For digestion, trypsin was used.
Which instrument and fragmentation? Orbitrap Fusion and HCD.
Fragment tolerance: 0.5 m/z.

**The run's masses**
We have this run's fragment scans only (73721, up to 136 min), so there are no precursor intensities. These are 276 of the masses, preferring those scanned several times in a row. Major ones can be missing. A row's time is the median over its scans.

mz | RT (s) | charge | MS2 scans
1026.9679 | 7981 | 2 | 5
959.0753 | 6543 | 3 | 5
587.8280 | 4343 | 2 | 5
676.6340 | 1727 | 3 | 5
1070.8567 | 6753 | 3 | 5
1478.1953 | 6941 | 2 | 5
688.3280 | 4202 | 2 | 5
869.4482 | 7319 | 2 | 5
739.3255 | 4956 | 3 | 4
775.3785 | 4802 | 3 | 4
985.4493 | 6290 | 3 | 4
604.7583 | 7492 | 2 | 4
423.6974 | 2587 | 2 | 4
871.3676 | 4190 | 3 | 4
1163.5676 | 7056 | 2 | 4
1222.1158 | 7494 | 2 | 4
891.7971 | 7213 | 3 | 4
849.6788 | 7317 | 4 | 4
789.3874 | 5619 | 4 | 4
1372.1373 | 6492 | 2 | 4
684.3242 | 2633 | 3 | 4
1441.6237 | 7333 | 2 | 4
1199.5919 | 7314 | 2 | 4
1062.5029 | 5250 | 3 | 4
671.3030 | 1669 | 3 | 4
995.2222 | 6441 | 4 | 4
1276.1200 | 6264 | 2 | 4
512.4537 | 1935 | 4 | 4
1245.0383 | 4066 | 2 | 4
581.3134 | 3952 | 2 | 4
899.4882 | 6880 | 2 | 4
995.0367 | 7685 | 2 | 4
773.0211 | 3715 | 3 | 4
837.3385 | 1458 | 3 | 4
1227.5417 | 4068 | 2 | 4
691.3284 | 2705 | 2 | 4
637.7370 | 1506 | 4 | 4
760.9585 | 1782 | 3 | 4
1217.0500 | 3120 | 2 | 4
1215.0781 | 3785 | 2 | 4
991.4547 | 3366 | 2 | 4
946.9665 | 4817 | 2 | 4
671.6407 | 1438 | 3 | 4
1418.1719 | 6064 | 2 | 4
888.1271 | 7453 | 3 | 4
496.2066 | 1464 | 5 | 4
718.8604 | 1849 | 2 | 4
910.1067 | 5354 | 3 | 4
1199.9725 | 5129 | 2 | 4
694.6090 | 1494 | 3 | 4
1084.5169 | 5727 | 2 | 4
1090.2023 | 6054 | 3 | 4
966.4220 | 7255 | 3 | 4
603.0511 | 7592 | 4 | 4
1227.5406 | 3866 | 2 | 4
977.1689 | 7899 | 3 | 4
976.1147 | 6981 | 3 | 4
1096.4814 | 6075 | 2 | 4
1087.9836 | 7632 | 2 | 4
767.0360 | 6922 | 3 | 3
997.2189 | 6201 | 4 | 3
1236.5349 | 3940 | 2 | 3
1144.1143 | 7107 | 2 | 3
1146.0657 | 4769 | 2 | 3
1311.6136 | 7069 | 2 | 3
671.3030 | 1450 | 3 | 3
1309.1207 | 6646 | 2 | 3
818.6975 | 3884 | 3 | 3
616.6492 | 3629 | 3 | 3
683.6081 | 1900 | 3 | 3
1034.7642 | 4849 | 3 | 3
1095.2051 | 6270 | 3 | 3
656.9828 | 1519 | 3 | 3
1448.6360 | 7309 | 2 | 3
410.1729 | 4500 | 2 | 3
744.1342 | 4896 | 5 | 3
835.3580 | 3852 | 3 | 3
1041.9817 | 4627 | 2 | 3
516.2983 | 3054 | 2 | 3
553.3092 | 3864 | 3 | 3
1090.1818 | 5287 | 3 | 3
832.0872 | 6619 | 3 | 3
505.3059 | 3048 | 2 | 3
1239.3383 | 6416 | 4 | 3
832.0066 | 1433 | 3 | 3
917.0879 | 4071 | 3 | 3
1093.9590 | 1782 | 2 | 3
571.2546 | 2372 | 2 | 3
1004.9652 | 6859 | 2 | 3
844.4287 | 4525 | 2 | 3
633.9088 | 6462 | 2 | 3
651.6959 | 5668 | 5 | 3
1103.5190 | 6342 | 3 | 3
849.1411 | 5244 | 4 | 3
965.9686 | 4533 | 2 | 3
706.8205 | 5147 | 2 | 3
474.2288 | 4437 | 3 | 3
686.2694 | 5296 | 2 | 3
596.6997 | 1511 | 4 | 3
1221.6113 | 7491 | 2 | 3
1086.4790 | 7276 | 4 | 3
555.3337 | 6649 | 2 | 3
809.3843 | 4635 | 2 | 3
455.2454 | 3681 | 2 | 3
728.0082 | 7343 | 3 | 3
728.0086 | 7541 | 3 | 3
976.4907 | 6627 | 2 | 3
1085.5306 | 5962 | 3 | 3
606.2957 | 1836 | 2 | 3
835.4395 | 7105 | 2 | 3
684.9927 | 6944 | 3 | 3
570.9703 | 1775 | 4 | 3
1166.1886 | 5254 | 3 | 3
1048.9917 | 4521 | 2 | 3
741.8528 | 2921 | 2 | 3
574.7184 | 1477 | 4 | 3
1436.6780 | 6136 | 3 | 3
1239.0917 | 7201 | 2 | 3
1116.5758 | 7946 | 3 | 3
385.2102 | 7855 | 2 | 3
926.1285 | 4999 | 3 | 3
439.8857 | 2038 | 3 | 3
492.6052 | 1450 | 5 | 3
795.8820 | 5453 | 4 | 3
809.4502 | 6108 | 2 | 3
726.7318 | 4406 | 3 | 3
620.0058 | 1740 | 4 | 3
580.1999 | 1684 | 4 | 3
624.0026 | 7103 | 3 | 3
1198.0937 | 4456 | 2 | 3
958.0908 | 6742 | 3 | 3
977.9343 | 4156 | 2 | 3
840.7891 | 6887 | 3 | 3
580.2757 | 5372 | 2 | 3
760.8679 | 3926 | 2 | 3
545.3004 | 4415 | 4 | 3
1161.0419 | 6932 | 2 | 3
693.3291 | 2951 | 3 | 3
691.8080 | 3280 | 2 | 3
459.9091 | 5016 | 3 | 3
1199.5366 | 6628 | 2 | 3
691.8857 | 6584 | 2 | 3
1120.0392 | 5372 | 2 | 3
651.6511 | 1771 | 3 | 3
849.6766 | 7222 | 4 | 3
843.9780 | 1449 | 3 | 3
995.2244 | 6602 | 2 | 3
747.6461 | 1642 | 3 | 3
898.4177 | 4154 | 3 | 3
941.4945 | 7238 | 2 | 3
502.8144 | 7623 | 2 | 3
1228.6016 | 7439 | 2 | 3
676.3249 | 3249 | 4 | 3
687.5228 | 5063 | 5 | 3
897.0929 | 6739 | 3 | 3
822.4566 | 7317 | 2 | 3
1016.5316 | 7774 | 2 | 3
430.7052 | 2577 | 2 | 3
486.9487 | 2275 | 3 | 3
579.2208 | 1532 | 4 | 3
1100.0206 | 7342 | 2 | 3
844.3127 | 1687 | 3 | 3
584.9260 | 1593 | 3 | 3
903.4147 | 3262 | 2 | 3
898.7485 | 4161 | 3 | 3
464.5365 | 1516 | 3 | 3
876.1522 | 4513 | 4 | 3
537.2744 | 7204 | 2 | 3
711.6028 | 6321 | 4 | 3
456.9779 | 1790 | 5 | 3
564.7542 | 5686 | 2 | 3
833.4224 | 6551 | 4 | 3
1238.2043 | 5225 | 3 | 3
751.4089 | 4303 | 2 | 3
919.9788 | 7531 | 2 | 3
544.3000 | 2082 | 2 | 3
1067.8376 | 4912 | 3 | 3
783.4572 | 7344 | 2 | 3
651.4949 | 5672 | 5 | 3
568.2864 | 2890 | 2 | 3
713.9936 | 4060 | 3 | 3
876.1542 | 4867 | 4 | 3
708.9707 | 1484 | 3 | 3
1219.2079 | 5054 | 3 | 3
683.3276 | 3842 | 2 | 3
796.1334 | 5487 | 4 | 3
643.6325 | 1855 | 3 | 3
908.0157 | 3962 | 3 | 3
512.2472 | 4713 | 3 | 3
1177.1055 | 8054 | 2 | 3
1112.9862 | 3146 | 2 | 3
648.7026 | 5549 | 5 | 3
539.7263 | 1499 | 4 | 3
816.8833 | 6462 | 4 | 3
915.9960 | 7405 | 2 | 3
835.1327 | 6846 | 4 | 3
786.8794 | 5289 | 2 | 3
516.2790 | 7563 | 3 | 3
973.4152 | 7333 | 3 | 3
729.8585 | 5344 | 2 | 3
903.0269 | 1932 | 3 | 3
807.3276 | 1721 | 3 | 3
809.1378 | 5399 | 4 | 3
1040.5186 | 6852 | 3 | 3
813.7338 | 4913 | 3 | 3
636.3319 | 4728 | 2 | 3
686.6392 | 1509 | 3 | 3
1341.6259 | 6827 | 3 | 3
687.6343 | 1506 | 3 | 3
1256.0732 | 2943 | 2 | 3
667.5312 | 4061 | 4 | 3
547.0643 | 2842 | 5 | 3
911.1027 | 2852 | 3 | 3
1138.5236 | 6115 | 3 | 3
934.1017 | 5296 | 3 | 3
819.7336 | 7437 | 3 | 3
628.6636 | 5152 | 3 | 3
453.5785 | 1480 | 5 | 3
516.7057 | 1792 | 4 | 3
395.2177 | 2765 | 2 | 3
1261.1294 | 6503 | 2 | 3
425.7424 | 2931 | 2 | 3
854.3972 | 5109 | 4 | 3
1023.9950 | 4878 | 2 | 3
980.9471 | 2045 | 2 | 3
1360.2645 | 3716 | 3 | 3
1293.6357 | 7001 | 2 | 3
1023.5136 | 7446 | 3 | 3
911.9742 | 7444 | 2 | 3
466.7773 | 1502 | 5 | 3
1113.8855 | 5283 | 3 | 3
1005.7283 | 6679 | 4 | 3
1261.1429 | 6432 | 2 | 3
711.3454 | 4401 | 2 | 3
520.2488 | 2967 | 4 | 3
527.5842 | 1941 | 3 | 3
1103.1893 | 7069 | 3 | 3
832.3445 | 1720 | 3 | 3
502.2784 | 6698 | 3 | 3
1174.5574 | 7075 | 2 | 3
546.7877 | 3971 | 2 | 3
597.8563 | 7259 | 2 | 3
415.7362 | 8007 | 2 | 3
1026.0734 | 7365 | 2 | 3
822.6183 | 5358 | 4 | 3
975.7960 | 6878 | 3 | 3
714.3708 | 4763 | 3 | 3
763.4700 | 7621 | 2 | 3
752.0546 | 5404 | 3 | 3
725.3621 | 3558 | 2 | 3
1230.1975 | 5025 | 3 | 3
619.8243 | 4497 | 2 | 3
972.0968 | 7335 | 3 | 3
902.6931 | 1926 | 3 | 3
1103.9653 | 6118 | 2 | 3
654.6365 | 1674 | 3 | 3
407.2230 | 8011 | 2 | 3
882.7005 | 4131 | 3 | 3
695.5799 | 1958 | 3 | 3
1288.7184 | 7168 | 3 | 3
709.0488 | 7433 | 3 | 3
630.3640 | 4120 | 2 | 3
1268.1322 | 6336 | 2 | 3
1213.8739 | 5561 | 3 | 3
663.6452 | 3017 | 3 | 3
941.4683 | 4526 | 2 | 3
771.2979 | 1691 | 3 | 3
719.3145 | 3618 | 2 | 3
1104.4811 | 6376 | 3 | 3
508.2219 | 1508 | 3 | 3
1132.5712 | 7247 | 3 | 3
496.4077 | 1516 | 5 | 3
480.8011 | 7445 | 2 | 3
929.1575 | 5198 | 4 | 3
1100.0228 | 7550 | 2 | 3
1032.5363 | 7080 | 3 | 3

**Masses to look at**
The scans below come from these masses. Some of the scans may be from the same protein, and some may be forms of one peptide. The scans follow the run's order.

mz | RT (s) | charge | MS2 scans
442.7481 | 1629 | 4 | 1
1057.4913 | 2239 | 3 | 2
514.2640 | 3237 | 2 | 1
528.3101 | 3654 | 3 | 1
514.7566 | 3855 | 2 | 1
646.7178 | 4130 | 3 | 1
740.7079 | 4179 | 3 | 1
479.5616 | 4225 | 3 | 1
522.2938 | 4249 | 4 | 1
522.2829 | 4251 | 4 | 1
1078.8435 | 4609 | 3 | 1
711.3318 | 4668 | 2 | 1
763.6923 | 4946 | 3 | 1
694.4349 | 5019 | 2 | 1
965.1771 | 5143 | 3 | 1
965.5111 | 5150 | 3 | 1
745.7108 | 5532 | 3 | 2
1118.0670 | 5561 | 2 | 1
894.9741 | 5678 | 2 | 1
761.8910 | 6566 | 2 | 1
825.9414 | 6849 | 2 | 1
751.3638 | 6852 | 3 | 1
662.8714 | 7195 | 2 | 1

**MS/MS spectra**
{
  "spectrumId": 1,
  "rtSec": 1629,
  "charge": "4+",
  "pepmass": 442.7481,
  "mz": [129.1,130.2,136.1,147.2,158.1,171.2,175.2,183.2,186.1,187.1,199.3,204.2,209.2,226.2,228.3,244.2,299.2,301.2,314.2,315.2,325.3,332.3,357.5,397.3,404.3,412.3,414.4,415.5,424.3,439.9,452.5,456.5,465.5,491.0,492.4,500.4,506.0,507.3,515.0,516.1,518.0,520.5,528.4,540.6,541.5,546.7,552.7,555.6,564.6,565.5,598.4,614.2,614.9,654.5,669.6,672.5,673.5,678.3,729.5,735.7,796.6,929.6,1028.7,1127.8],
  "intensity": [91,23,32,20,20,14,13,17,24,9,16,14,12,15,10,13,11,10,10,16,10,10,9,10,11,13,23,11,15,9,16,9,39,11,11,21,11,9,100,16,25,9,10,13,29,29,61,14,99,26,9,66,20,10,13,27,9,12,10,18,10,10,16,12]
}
What it could be:
1. INADKVVVTRPGGEQGK: very strong, 99%
Ions assigned:
y1-H2O 129.1
y1 147.2
y2-H2O 186.1
y2 204.2
b2 228.3
b3 299.2
y3-H2O 314.2
y3-NH3 315.2
y3 332.3
b4-NH3 397.3
b4 414.4
y9²⁺ 465.5
y14³⁺ 491.0
y5-H2O 500.4
y10²⁺ 515.0
y16³⁺ 552.7
y11²⁺ 564.6
y12²⁺ 614.2
b13²⁺ or y7-H2O 654.5
y7 672.5
y7 isotope 673.5
y13²⁺ 678.3
y14²⁺ 735.7
y9 929.6
y10 1028.7
y11 1127.8

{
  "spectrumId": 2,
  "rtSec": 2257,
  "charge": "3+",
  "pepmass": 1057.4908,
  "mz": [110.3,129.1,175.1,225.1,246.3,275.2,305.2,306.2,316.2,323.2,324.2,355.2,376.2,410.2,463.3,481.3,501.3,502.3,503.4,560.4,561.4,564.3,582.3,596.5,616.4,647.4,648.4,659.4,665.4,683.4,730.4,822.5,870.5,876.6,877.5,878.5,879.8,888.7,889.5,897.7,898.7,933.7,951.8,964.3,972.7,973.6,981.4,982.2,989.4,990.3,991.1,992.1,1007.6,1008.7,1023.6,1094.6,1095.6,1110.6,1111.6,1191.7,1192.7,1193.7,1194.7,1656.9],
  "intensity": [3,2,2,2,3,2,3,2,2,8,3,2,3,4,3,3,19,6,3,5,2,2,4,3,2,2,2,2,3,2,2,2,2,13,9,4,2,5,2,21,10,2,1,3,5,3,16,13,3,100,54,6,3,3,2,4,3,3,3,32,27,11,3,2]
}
What it could be: no confident match

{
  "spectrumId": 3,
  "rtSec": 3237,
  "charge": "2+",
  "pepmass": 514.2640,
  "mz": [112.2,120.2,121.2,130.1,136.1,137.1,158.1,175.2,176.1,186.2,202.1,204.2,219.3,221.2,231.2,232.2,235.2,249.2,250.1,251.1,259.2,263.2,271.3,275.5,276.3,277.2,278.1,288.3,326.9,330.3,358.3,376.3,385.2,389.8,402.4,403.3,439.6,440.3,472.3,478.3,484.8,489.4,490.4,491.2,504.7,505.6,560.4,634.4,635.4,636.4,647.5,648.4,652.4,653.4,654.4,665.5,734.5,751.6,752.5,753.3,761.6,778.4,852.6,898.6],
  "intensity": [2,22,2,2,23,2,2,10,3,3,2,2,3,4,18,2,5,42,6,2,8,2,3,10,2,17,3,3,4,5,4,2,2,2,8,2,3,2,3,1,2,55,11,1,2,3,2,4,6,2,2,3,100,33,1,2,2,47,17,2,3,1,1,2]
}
What it could be:
1. EFVYSNLR: very strong, 99%
Ions assigned:
imm F 120.2
imm Y 136.1
y1 175.2
a2 249.2
b2-H2O 259.2
y2-NH3 271.3
b2 277.2
y2 288.3
y5²⁺ 326.9
b3-H2O 358.3
b3 376.3
y3 402.4
y3 isotope 403.3
y4-NH3 472.3
y4 489.4
y4 isotope 490.4
y5-H2O 634.4
y5-NH3 635.4
y5-NH3 isotope 636.4
y5 652.4
y5 isotope 653.4
y6 751.6
y6 isotope 752.5
y7 898.6

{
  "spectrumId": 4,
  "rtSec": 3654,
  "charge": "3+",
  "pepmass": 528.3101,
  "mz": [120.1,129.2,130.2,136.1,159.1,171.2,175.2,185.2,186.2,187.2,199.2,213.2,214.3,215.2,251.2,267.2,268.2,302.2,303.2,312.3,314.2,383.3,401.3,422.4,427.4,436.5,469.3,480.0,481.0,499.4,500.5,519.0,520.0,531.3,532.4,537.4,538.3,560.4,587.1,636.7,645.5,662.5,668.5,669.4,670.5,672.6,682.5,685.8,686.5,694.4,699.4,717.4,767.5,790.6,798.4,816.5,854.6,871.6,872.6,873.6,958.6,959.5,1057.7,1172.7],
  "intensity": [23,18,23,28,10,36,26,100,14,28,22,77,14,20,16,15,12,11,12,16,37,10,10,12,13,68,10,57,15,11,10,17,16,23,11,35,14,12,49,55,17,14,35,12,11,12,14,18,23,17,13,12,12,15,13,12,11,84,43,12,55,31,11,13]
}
What it could be:
1. VLVVDVSPETQLKR: very strong, 99%
Ions assigned:
y1 175.2
a2 185.2
b2 213.2
y2 303.2
b3 312.3
a4 383.3
y7²⁺ 436.5
y8²⁺ 480.0
y10²⁺ 587.1
y11²⁺ 636.7
y5 645.5
y12²⁺ 685.8
b7-H2O 694.4
y7 871.6
y7 isotope 872.6
y8 958.6
y8 isotope 959.5
y9 1057.7
y10 1172.7

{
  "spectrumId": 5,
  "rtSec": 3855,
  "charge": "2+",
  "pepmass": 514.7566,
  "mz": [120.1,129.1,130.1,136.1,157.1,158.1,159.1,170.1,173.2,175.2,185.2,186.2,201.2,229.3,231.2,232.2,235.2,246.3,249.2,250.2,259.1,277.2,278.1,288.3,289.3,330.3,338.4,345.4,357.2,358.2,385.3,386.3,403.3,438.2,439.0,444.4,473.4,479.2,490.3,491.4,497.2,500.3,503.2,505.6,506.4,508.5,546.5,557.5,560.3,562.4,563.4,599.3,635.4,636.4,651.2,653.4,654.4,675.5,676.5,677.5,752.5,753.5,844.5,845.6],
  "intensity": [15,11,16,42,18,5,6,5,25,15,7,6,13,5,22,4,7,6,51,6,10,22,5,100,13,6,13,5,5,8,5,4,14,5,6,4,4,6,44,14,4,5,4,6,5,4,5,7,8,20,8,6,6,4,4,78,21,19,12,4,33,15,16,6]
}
Relative to scan 3, this peptide measures about 0.99 Da heavier. Recurring here: scan 3's b2, y1 and y2.
What it could be:
1. EFVYSN[+0.9840]LR: very strong, 98%
Ions assigned:
imm F 120.1
imm Y 136.1
y1-H2O 157.1
y1 175.2
a2 249.2
b2-H2O 259.1
b2 277.2
y2 288.3
b3-H2O 358.2
y3-H2O 385.3
y3 403.3
y4 490.3
y4 isotope 491.4
y5-H2O 635.4
y5 653.4
y5 isotope 654.4
y6 752.5
y6 isotope 753.5

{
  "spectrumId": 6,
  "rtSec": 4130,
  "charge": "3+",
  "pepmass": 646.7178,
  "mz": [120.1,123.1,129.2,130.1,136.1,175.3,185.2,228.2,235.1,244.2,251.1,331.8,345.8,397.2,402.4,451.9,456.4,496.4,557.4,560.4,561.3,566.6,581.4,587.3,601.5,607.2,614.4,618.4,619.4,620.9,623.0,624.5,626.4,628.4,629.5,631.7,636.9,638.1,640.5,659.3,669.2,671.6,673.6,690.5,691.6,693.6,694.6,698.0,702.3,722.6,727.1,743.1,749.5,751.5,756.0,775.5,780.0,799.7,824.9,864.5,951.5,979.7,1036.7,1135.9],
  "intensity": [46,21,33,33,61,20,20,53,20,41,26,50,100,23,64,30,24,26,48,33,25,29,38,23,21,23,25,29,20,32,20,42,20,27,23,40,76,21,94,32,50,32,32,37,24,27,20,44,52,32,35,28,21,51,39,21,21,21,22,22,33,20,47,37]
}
What it could be:
1. RGIEPHLVGATILHAVVR: very strong, 99%
Ions assigned:
a1 129.2
y1 175.3
b6²⁺ 345.8
b7²⁺ 402.4
b8²⁺ 451.9
b4 456.4
b11²⁺ 566.6
y5 581.4
b12²⁺ 623.0
b6 690.5
y13²⁺ 693.6
y9 979.7
y10 1036.7
y11 1135.9

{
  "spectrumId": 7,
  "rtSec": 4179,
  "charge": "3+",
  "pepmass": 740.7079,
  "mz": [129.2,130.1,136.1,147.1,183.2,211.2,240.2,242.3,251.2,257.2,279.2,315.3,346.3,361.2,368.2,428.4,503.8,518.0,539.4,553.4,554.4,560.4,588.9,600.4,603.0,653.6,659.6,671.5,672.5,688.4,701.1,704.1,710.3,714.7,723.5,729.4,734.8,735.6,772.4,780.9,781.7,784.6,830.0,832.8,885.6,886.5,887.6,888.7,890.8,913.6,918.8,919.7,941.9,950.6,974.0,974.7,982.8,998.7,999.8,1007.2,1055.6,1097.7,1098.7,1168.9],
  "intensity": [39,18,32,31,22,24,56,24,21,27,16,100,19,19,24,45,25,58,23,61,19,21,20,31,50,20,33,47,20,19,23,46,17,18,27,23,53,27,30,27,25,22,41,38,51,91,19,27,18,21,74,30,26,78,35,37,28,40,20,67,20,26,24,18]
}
What it could be:
1. QQQGDCPTGHAVITLAGDLPAK: strong, 90%
Ions assigned:
y1-H2O 129.2
y1 147.1
b2-NH3 240.2
b2 257.2
y3 315.3
b3-NH3 368.2
y4 428.4
b11-H2O²⁺ 553.4
y6 600.4
b12-H2O²⁺ 603.0
y13²⁺ 653.6
y7 671.5
y7 isotope 672.5
y15-H2O²⁺ 723.5
a7 729.4
prec-H2O³⁺ 734.8
y8 784.6
y17²⁺ 832.8
y9 885.6
y19²⁺ 918.8
y20²⁺ 982.8
y10 998.7
y10 isotope 999.8
y11 1097.7
y12 1168.9

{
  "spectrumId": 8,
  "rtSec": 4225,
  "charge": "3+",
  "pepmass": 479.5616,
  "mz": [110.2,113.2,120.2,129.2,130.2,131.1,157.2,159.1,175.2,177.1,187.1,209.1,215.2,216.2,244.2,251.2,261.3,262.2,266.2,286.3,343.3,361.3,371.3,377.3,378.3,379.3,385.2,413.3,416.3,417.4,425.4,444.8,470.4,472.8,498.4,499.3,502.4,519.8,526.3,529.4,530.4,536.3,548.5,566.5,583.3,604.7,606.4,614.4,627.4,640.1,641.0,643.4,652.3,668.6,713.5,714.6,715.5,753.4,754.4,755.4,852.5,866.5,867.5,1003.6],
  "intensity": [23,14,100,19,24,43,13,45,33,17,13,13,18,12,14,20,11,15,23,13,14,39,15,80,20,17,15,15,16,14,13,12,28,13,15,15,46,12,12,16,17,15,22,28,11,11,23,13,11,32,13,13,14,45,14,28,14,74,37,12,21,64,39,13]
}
What it could be:
1. TGFGAHLFNDW[+15.9949]R: moderate, 70%
Ions assigned:
imm H 110.2
imm F 120.2
a2 131.1
y1-H2O 157.2
b2 159.1
y1 175.2
b6²⁺ 286.3
y2 377.3
y2 isotope 378.3
b8²⁺ or b5-H2O 416.3
y7²⁺ 502.4
y9²⁺ 566.5
y4 606.4
y10²⁺ 640.1
y11²⁺ 668.6
y5 753.4
y5 isotope 754.4
y6 866.5
y6 isotope 867.5
y7 1003.6

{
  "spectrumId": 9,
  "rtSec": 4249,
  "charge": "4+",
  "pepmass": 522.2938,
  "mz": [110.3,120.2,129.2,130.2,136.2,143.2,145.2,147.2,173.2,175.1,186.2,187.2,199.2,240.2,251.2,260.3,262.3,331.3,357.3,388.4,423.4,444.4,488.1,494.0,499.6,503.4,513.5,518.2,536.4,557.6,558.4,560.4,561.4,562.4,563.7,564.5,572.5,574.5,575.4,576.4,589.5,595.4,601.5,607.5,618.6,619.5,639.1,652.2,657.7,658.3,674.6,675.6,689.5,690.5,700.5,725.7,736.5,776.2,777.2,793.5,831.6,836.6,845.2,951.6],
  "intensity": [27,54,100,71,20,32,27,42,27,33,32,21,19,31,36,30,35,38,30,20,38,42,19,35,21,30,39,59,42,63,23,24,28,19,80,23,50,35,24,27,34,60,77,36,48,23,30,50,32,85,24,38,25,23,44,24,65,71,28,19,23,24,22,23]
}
What it could be:
1. NGIIHTTIGKVDFDADKLK isolated at M+1: moderate, 65%
2. N[+0.9840]GIIHTTIGKVDFDADKLK: very weak, 20%
Ions assigned for the leading candidate:
imm H 110.3
imm F 120.2
y1 147.2
y2 260.3
y3 388.4
y4 503.4
y15³⁺ 563.7
y5 574.5
y11²⁺ 618.6
y17³⁺ 639.1
y6 689.5
y13²⁺ 725.7
y14²⁺ 776.2
y7 836.6
y8 951.6

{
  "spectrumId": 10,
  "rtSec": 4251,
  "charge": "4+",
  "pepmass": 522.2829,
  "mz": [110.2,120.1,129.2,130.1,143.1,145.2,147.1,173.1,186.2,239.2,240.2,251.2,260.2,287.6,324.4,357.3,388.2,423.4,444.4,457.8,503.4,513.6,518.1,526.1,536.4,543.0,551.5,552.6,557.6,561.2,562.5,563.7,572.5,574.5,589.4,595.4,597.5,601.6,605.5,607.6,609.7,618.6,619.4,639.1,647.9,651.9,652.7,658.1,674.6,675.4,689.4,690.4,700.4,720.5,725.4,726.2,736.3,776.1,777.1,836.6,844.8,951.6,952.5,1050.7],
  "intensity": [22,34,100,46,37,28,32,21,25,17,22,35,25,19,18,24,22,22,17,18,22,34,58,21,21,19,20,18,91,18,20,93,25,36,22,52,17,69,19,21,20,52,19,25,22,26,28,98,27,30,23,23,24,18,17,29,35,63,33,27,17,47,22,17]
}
What it could be:
1. N[+0.9840]GIIHTTIGKVDFDADKLK: strong, 95%
Ions assigned:
imm H 110.2
imm F 120.1
y1-H2O 129.2
a2 145.2
y1 147.1
b2 173.1
y2 260.2
y4 503.4
y9²⁺ 526.1
b5 536.4
y15³⁺ 563.7
y5 574.5
y11²⁺ 618.6
y17³⁺ 639.1
y18³⁺ 658.1
y6 689.4
b7-H2O 720.5
y13²⁺ 725.4
y14²⁺ 776.1
y7 836.6
y15²⁺ 844.8
y8 951.6
y8 isotope 952.5
y9 1050.7

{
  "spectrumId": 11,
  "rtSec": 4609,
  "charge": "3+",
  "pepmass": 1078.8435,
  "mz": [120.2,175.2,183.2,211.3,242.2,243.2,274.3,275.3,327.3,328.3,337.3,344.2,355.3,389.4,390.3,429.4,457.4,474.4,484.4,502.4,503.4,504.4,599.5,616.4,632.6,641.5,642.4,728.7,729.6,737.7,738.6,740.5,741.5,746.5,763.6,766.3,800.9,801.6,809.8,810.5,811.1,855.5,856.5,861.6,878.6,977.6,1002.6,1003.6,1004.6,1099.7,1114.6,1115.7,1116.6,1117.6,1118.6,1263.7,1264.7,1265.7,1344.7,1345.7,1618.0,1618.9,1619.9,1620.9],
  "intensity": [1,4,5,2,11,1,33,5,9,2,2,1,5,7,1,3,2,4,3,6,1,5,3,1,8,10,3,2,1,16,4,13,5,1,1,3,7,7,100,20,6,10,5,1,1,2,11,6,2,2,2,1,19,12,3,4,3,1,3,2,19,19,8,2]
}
What it could be: not identified

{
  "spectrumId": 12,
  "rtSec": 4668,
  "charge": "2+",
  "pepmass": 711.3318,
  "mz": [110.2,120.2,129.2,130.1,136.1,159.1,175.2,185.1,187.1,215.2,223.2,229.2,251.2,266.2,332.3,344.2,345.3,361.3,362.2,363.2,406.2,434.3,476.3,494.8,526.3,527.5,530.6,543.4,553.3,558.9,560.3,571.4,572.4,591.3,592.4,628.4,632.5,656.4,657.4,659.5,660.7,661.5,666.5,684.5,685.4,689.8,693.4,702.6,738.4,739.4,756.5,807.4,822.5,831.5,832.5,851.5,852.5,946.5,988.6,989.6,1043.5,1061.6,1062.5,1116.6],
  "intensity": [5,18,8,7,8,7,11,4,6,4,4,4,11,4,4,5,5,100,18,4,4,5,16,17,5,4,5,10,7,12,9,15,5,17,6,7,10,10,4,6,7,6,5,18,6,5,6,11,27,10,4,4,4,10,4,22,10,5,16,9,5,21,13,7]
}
What it could be:
1. TGFGAHLFN[+0.9840]DWR: very strong, 99%
Ions assigned:
imm H 110.2
imm F 120.2
y1 175.2
y2-NH3 344.2
y2 361.3
y2 isotope 362.2
a5 406.2
b5 434.3
y3 476.3
y7²⁺ 494.8
a6 543.4
b6-H2O 553.3
y9²⁺ 558.9
b6 571.4
b6 isotope 572.4
y4 591.3
y4 isotope 592.4
y10²⁺ 632.5
a7 656.4
b7-H2O 666.5
b7 684.5
b7 isotope 685.4
prec-H2O²⁺ 702.6
y5 738.4
y5 isotope 739.4
b8 831.5
b8 isotope 832.5
y6 851.5
y6 isotope 852.5
b9 946.5
y7 988.6
y7 isotope 989.6
b10-H2O 1043.5
b10 1061.6
b10 isotope 1062.5
y9 1116.6

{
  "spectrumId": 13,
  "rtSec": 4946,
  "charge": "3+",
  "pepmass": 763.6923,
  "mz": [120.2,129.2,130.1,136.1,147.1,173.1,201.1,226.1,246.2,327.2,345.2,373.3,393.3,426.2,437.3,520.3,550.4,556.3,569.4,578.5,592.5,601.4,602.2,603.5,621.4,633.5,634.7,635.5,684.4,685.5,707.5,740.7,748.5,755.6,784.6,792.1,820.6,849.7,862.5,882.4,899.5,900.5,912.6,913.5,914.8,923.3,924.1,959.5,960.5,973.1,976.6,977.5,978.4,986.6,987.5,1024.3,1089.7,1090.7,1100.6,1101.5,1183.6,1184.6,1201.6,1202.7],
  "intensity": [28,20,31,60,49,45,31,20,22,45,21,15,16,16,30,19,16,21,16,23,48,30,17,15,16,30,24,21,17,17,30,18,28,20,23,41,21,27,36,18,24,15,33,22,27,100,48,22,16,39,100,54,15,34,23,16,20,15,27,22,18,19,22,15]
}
What it could be:
1. GSVTVFDSQGNAHDMSVYFVK isolated at M+1: moderate, 70%
2. GSVTVFDSQ[+0.9840]GNAHDMSVYFVK: very weak, 10%
3. GSVTVFDSQGN[+0.9840]AHDMSVYFVK: very weak, 5%
Ions assigned for the leading candidate:
imm F 120.2
y1-H2O 129.2
imm Y 136.1
y1 147.1
b3-H2O 226.1
y2 246.2
b4-H2O 327.2
b4 345.2
y3 393.3
b5-H2O 426.2
y7²⁺ 437.3
y4 556.3
y12²⁺ 684.4
y13²⁺ 748.5
y14²⁺ 792.1
y15²⁺ 849.7
y16²⁺ 923.3

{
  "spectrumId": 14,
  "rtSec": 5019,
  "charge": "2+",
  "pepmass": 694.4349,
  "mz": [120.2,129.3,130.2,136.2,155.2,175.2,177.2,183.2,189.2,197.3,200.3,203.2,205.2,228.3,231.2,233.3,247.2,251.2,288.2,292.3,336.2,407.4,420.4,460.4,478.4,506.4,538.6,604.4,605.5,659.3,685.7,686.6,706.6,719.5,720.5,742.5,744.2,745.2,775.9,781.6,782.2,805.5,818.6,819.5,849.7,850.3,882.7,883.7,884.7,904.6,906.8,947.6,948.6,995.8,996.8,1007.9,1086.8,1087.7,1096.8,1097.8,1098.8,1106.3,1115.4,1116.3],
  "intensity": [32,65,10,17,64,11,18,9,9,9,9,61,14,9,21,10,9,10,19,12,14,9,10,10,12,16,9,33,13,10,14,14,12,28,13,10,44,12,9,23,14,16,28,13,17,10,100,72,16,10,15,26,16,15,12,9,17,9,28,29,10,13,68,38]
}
What it could be:
1. KYTLPVLILTAR: strong, 90%
Ions assigned:
imm Y 136.2
y1 175.2
y2-H2O 228.3
b2 292.3
y4 460.4
a4 478.4
b4 506.4
prec-H2O²⁺ 685.7
y6 686.6
y8 882.7
y8 isotope 883.7
y9 995.8
y9 isotope 996.8
y10 1096.8

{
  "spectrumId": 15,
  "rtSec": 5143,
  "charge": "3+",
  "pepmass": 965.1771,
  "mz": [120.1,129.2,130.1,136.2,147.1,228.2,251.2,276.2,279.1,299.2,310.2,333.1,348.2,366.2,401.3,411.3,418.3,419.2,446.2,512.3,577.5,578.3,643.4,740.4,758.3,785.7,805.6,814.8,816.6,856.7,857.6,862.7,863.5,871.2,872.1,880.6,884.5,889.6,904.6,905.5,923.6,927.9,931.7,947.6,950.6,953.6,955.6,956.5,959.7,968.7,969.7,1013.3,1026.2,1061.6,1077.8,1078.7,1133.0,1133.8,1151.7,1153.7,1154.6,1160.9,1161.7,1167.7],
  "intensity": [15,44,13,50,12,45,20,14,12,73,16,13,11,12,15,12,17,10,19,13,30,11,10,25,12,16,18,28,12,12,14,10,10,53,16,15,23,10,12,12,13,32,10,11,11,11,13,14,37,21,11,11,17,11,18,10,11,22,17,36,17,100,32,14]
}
What it could be:
1. INAFKPTADRPFVLGLPTGGTPMTTYK: very strong, 99%
Ions assigned:
imm F 120.1
y1-H2O 129.2
imm Y 136.2
y1 147.1
b2 228.2
b3 299.2
y2 310.2
y3 411.3
a4 418.3
b4 446.2
y4 512.3
y11²⁺ 577.5
y5 or a6 643.4
y6 740.4
b15-H2O²⁺ 805.6
b15²⁺ 814.8
b16²⁺ 871.2
y26³⁺ 927.9
y9 955.6
y18²⁺ 968.7
y19²⁺ 1026.2
y20²⁺ 1061.6
b21²⁺ 1077.8
y22-H2O²⁺ 1151.7
y11 1153.7
y11 isotope 1154.6
y22²⁺ 1160.9

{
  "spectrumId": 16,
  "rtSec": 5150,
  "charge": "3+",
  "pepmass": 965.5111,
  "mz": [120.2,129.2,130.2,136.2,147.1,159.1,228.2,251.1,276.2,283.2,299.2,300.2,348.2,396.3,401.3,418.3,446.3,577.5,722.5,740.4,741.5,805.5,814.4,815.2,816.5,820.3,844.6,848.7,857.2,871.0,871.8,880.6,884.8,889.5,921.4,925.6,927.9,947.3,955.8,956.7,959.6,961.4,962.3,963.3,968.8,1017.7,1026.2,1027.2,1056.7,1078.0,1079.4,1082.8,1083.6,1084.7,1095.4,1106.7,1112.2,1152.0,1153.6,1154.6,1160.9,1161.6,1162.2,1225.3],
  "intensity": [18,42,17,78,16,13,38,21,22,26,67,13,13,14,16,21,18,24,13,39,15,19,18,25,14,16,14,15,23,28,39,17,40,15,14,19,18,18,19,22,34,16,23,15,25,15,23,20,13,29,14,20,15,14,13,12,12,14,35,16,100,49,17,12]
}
What it could be:
1. INAFKPTADRPFVLGLPTGGTPMTTYK isolated at M+1: strong, 85%
Ions assigned:
imm F 120.2
y1-H2O 129.2
imm Y 136.2
y1 147.1
b2 228.2
b3 299.2
a4 418.3
b4 446.3
y11²⁺ 577.5
y6 740.4
y6 isotope 741.5
b15-H2O²⁺ 805.5
b15²⁺ 814.4
b16²⁺ 871.0
y26³⁺ 927.9
prec-H2O³⁺ 959.6
y18²⁺ 968.8
y19²⁺ 1026.2
y10 1056.7
b21²⁺ 1078.0
y21²⁺ 1112.2
y11 1153.6
y11 isotope 1154.6
y22²⁺ 1160.9

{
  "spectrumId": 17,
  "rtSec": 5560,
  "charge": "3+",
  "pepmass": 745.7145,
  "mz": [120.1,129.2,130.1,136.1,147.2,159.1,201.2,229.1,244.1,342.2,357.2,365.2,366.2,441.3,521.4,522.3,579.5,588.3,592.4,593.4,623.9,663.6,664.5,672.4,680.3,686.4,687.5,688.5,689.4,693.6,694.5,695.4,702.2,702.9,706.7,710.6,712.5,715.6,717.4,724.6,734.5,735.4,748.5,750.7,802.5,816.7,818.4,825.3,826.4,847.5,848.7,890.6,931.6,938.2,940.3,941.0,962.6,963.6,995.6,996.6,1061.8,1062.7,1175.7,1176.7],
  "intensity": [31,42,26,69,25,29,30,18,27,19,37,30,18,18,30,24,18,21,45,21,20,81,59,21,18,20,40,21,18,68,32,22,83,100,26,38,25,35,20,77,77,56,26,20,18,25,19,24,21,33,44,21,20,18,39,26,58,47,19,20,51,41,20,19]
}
What it could be:
1. LDQTEMDKVNVDLAAAGVAFK: very strong, 99%
Ions assigned:
imm F 120.1
y1-H2O 129.2
y1 147.2
a2 201.2
b2 229.1
b3 357.2
y3 365.2
b4-NH3 441.3
y5 521.4
y6 592.4
y6 isotope 593.4
y7 663.6
y14²⁺ 702.2
y8-NH3 717.4
y8 734.5
y16²⁺ 825.3
y9 847.5
y18²⁺ 940.3
y10 962.6
y20²⁺ 1061.8
y12 1175.7

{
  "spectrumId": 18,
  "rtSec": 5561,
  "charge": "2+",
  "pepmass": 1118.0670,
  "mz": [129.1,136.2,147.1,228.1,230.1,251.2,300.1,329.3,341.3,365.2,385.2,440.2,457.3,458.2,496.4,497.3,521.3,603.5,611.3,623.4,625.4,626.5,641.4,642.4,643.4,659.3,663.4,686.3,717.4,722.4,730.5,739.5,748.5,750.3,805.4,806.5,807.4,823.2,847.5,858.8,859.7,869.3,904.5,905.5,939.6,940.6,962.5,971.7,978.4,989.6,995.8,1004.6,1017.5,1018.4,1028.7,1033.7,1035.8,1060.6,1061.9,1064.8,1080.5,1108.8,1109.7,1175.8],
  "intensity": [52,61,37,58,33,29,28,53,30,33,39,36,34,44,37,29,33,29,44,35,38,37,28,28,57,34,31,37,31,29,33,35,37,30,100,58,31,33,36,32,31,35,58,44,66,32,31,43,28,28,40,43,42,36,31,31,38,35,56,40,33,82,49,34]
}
The same neutral mass as scan 17, at another charge and at about the same time. Recurring here: scan 17's y1, y3, y5, y7, y9, y10 and y12.
What it could be:
1. LDQTEMDKVNVDLAAAGVAFK: very strong, 99%
Ions assigned:
y1-H2O 129.1
y1 147.1
a3 329.3
y3 365.2
b4-H2O 440.2
b4 458.2
y5 521.3
y7 663.4
y9 847.5
y10 962.5
b9 1060.6
prec-H2O²⁺ 1108.8
y12 1175.8

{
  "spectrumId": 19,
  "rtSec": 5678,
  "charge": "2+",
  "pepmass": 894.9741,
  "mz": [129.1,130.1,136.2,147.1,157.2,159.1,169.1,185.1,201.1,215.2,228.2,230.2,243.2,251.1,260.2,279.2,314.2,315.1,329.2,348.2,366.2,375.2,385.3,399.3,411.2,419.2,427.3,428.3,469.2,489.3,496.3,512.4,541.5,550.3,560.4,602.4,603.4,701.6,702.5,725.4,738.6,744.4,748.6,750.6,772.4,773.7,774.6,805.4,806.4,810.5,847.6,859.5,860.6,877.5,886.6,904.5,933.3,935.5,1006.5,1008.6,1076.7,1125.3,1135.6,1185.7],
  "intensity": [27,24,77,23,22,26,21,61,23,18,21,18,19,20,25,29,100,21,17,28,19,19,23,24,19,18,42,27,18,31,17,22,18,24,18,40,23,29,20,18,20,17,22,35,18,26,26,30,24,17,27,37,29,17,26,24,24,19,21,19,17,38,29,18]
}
What it could be:
1. LAEILDQM[+15.9949]SAVLNDLK: very strong, 99%
Ions assigned:
y1-H2O 129.1
y1 147.1
a2 157.2
b2 185.1
y2-NH3 243.2
y2 260.2
b3 314.2
y3 375.2
a4 399.3
b4 427.3
y4 489.3
a5 512.4
y5 602.4
y6 701.6
y13²⁺ 738.6
y7 772.4
y8 859.5
y9 1006.5

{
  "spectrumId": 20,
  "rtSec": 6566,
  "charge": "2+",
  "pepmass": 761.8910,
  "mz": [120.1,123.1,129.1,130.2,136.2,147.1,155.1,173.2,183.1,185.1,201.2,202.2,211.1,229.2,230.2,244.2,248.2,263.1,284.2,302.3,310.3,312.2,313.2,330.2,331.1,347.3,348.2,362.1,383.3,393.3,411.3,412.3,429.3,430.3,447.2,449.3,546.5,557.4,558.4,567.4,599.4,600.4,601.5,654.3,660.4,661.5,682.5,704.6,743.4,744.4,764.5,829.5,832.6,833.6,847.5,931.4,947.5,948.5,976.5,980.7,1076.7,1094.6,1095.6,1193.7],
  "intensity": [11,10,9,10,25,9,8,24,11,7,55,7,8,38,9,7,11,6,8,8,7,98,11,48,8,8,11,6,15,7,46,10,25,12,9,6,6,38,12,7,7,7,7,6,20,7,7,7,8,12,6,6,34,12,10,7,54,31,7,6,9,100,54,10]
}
What it could be:
1. DLTVFDATCPLVTK: strong, 90%
Ions assigned:
imm F 120.1
y1-H2O 129.1
y1-NH3 130.2
y1 147.1
a2 201.2
b2-H2O 211.1
b2 229.2
y2 248.2
a3 302.3
b3-H2O 312.2
b3 330.2
y3 347.3
b4-H2O 411.3
b4-H2O isotope 412.3
b4 429.3
y5 557.4
y6 660.4
y6 isotope 661.5
y13²⁺ 704.6
y7-H2O 743.4
b7-H2O or y7-NH3 744.4
y8 832.6
y8 isotope 833.6
y9 947.5
y9 isotope 948.5
y10-H2O 1076.7
y10 1094.6
y10 isotope 1095.6
y11 1193.7

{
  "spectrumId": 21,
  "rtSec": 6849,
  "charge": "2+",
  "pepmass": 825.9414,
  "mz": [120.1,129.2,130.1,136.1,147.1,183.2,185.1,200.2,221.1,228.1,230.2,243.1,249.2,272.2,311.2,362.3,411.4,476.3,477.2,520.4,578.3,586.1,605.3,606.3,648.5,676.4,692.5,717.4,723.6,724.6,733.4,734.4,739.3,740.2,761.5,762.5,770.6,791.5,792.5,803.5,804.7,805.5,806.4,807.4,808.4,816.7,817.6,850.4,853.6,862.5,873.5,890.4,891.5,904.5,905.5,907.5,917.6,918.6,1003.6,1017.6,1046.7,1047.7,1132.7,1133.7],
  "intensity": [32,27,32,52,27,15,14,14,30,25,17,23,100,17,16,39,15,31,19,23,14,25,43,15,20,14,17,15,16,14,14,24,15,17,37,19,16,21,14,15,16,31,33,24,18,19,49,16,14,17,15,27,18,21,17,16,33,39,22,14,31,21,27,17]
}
What it could be:
1. [-17.0265]-QHLNEEGVIQFLLK: very strong, 99%
Ions assigned:
imm F 120.1
y1-H2O 129.2
y1-NH3 130.1
y1 147.1
a2 221.1
b2 249.2
b3 362.3
b4 476.3
y4 520.4
b5 605.3
b5 isotope 606.3
y5 648.5
b6-NH3 717.4
b6 734.4
y6 761.5
y6 isotope 762.5
y13²⁺ 770.6
b7 791.5
b8-NH3 873.5
b8 890.4
b8 isotope 891.5
y8 917.6
b9 1003.6
y9 1046.7
y9 isotope 1047.7

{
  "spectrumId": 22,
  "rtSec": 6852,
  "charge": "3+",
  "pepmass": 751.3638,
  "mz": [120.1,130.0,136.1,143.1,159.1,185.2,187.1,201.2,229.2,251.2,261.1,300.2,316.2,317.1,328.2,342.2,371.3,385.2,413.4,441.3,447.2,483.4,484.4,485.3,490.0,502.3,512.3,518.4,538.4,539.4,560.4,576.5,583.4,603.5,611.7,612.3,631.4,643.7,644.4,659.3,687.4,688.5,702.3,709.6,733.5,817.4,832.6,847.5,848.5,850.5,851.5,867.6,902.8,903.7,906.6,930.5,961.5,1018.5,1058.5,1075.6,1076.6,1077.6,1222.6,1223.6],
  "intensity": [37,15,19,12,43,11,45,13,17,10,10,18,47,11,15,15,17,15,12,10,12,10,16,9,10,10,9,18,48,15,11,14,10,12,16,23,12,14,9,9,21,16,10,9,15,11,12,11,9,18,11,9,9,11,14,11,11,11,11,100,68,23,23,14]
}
What it could be:
1. DAEMAALDIVFPQYGFAQ[+0.9840]HK: weak, 55%
2. DAEMAALDIVFPQYGFAQHK isolated at M+1: very weak, 35%
Ions assigned for the leading candidate:
imm F 120.1
imm Y 136.1
a2 159.1
b2 187.1
b3 316.2
y3 413.4
b4 447.2
y4 484.4
b5 518.4
y10²⁺ 612.3
y5 631.4
b7 702.3
b8 817.4
y14²⁺ 832.6
y16²⁺ 903.7
b9 930.5
y8-H2O 961.5

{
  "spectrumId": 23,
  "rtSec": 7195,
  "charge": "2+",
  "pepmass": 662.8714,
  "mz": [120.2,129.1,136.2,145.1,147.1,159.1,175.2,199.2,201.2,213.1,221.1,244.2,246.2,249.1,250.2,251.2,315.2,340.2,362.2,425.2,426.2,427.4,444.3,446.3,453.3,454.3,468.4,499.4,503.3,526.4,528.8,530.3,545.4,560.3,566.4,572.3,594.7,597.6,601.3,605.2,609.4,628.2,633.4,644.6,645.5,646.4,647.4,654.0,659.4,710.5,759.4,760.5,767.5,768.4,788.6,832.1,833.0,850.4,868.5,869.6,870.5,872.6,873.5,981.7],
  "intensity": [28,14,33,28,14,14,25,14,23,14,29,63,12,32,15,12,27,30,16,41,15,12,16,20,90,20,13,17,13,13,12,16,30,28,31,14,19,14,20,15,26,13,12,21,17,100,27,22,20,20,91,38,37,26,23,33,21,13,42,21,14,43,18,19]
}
What it could be:
1. [-17.0265]-QLDLLITTEAPK: very strong, 99%
Ions assigned:
y1-H2O 129.1
y1 147.1
y2 244.2
y3 315.2
b3 340.2
a4 425.2
y4 444.3
b4 453.3
b4 isotope 454.3
y5 545.4
b5 566.4
y6 646.4
y6 isotope 647.4
prec-H2O²⁺ 654.0
y7 759.4
y7 isotope 760.5
y8 872.6
y8 isotope 873.5

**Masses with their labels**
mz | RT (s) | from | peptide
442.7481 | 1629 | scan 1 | INADKVVVTRPGGEQGK
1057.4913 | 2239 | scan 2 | not assigned
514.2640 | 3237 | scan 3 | EFVYSNLR
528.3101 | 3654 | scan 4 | VLVVDVSPETQLKR
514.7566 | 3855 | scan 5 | EFVYSN[+0.9840]LR
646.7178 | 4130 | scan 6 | RGIEPHLVGATILHAVVR
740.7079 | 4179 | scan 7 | QQQGDCPTGHAVITLAGDLPAK
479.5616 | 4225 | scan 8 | TGFGAHLFNDW[+15.9949]R (uncertain)
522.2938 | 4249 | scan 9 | NGIIHTTIGKVDFDADKLK isolated at M+1 (uncertain)
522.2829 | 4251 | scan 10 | N[+0.9840]GIIHTTIGKVDFDADKLK
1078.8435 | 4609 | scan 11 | not assigned
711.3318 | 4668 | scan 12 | TGFGAHLFN[+0.9840]DWR
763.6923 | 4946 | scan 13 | GSVTVFDSQGNAHDMSVYFVK isolated at M+1 (modification uncertain)
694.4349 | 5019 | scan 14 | KYTLPVLILTAR
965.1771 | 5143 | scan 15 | INAFKPTADRPFVLGLPTGGTPMTTYK
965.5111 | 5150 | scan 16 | INAFKPTADRPFVLGLPTGGTPMTTYK isolated at M+1
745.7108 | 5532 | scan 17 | LDQTEMDKVNVDLAAAGVAFK
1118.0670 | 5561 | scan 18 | LDQTEMDKVNVDLAAAGVAFK
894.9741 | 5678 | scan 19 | LAEILDQM[+15.9949]SAVLNDLK
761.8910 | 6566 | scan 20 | DLTVFDATCPLVTK
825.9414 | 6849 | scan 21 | [-17.0265]-QHLNEEGVIQFLLK
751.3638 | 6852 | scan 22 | DAEMAALDIVFPQYGFAQ[+0.9840]HK (uncertain)
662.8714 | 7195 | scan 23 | [-17.0265]-QLDLLITTEAPK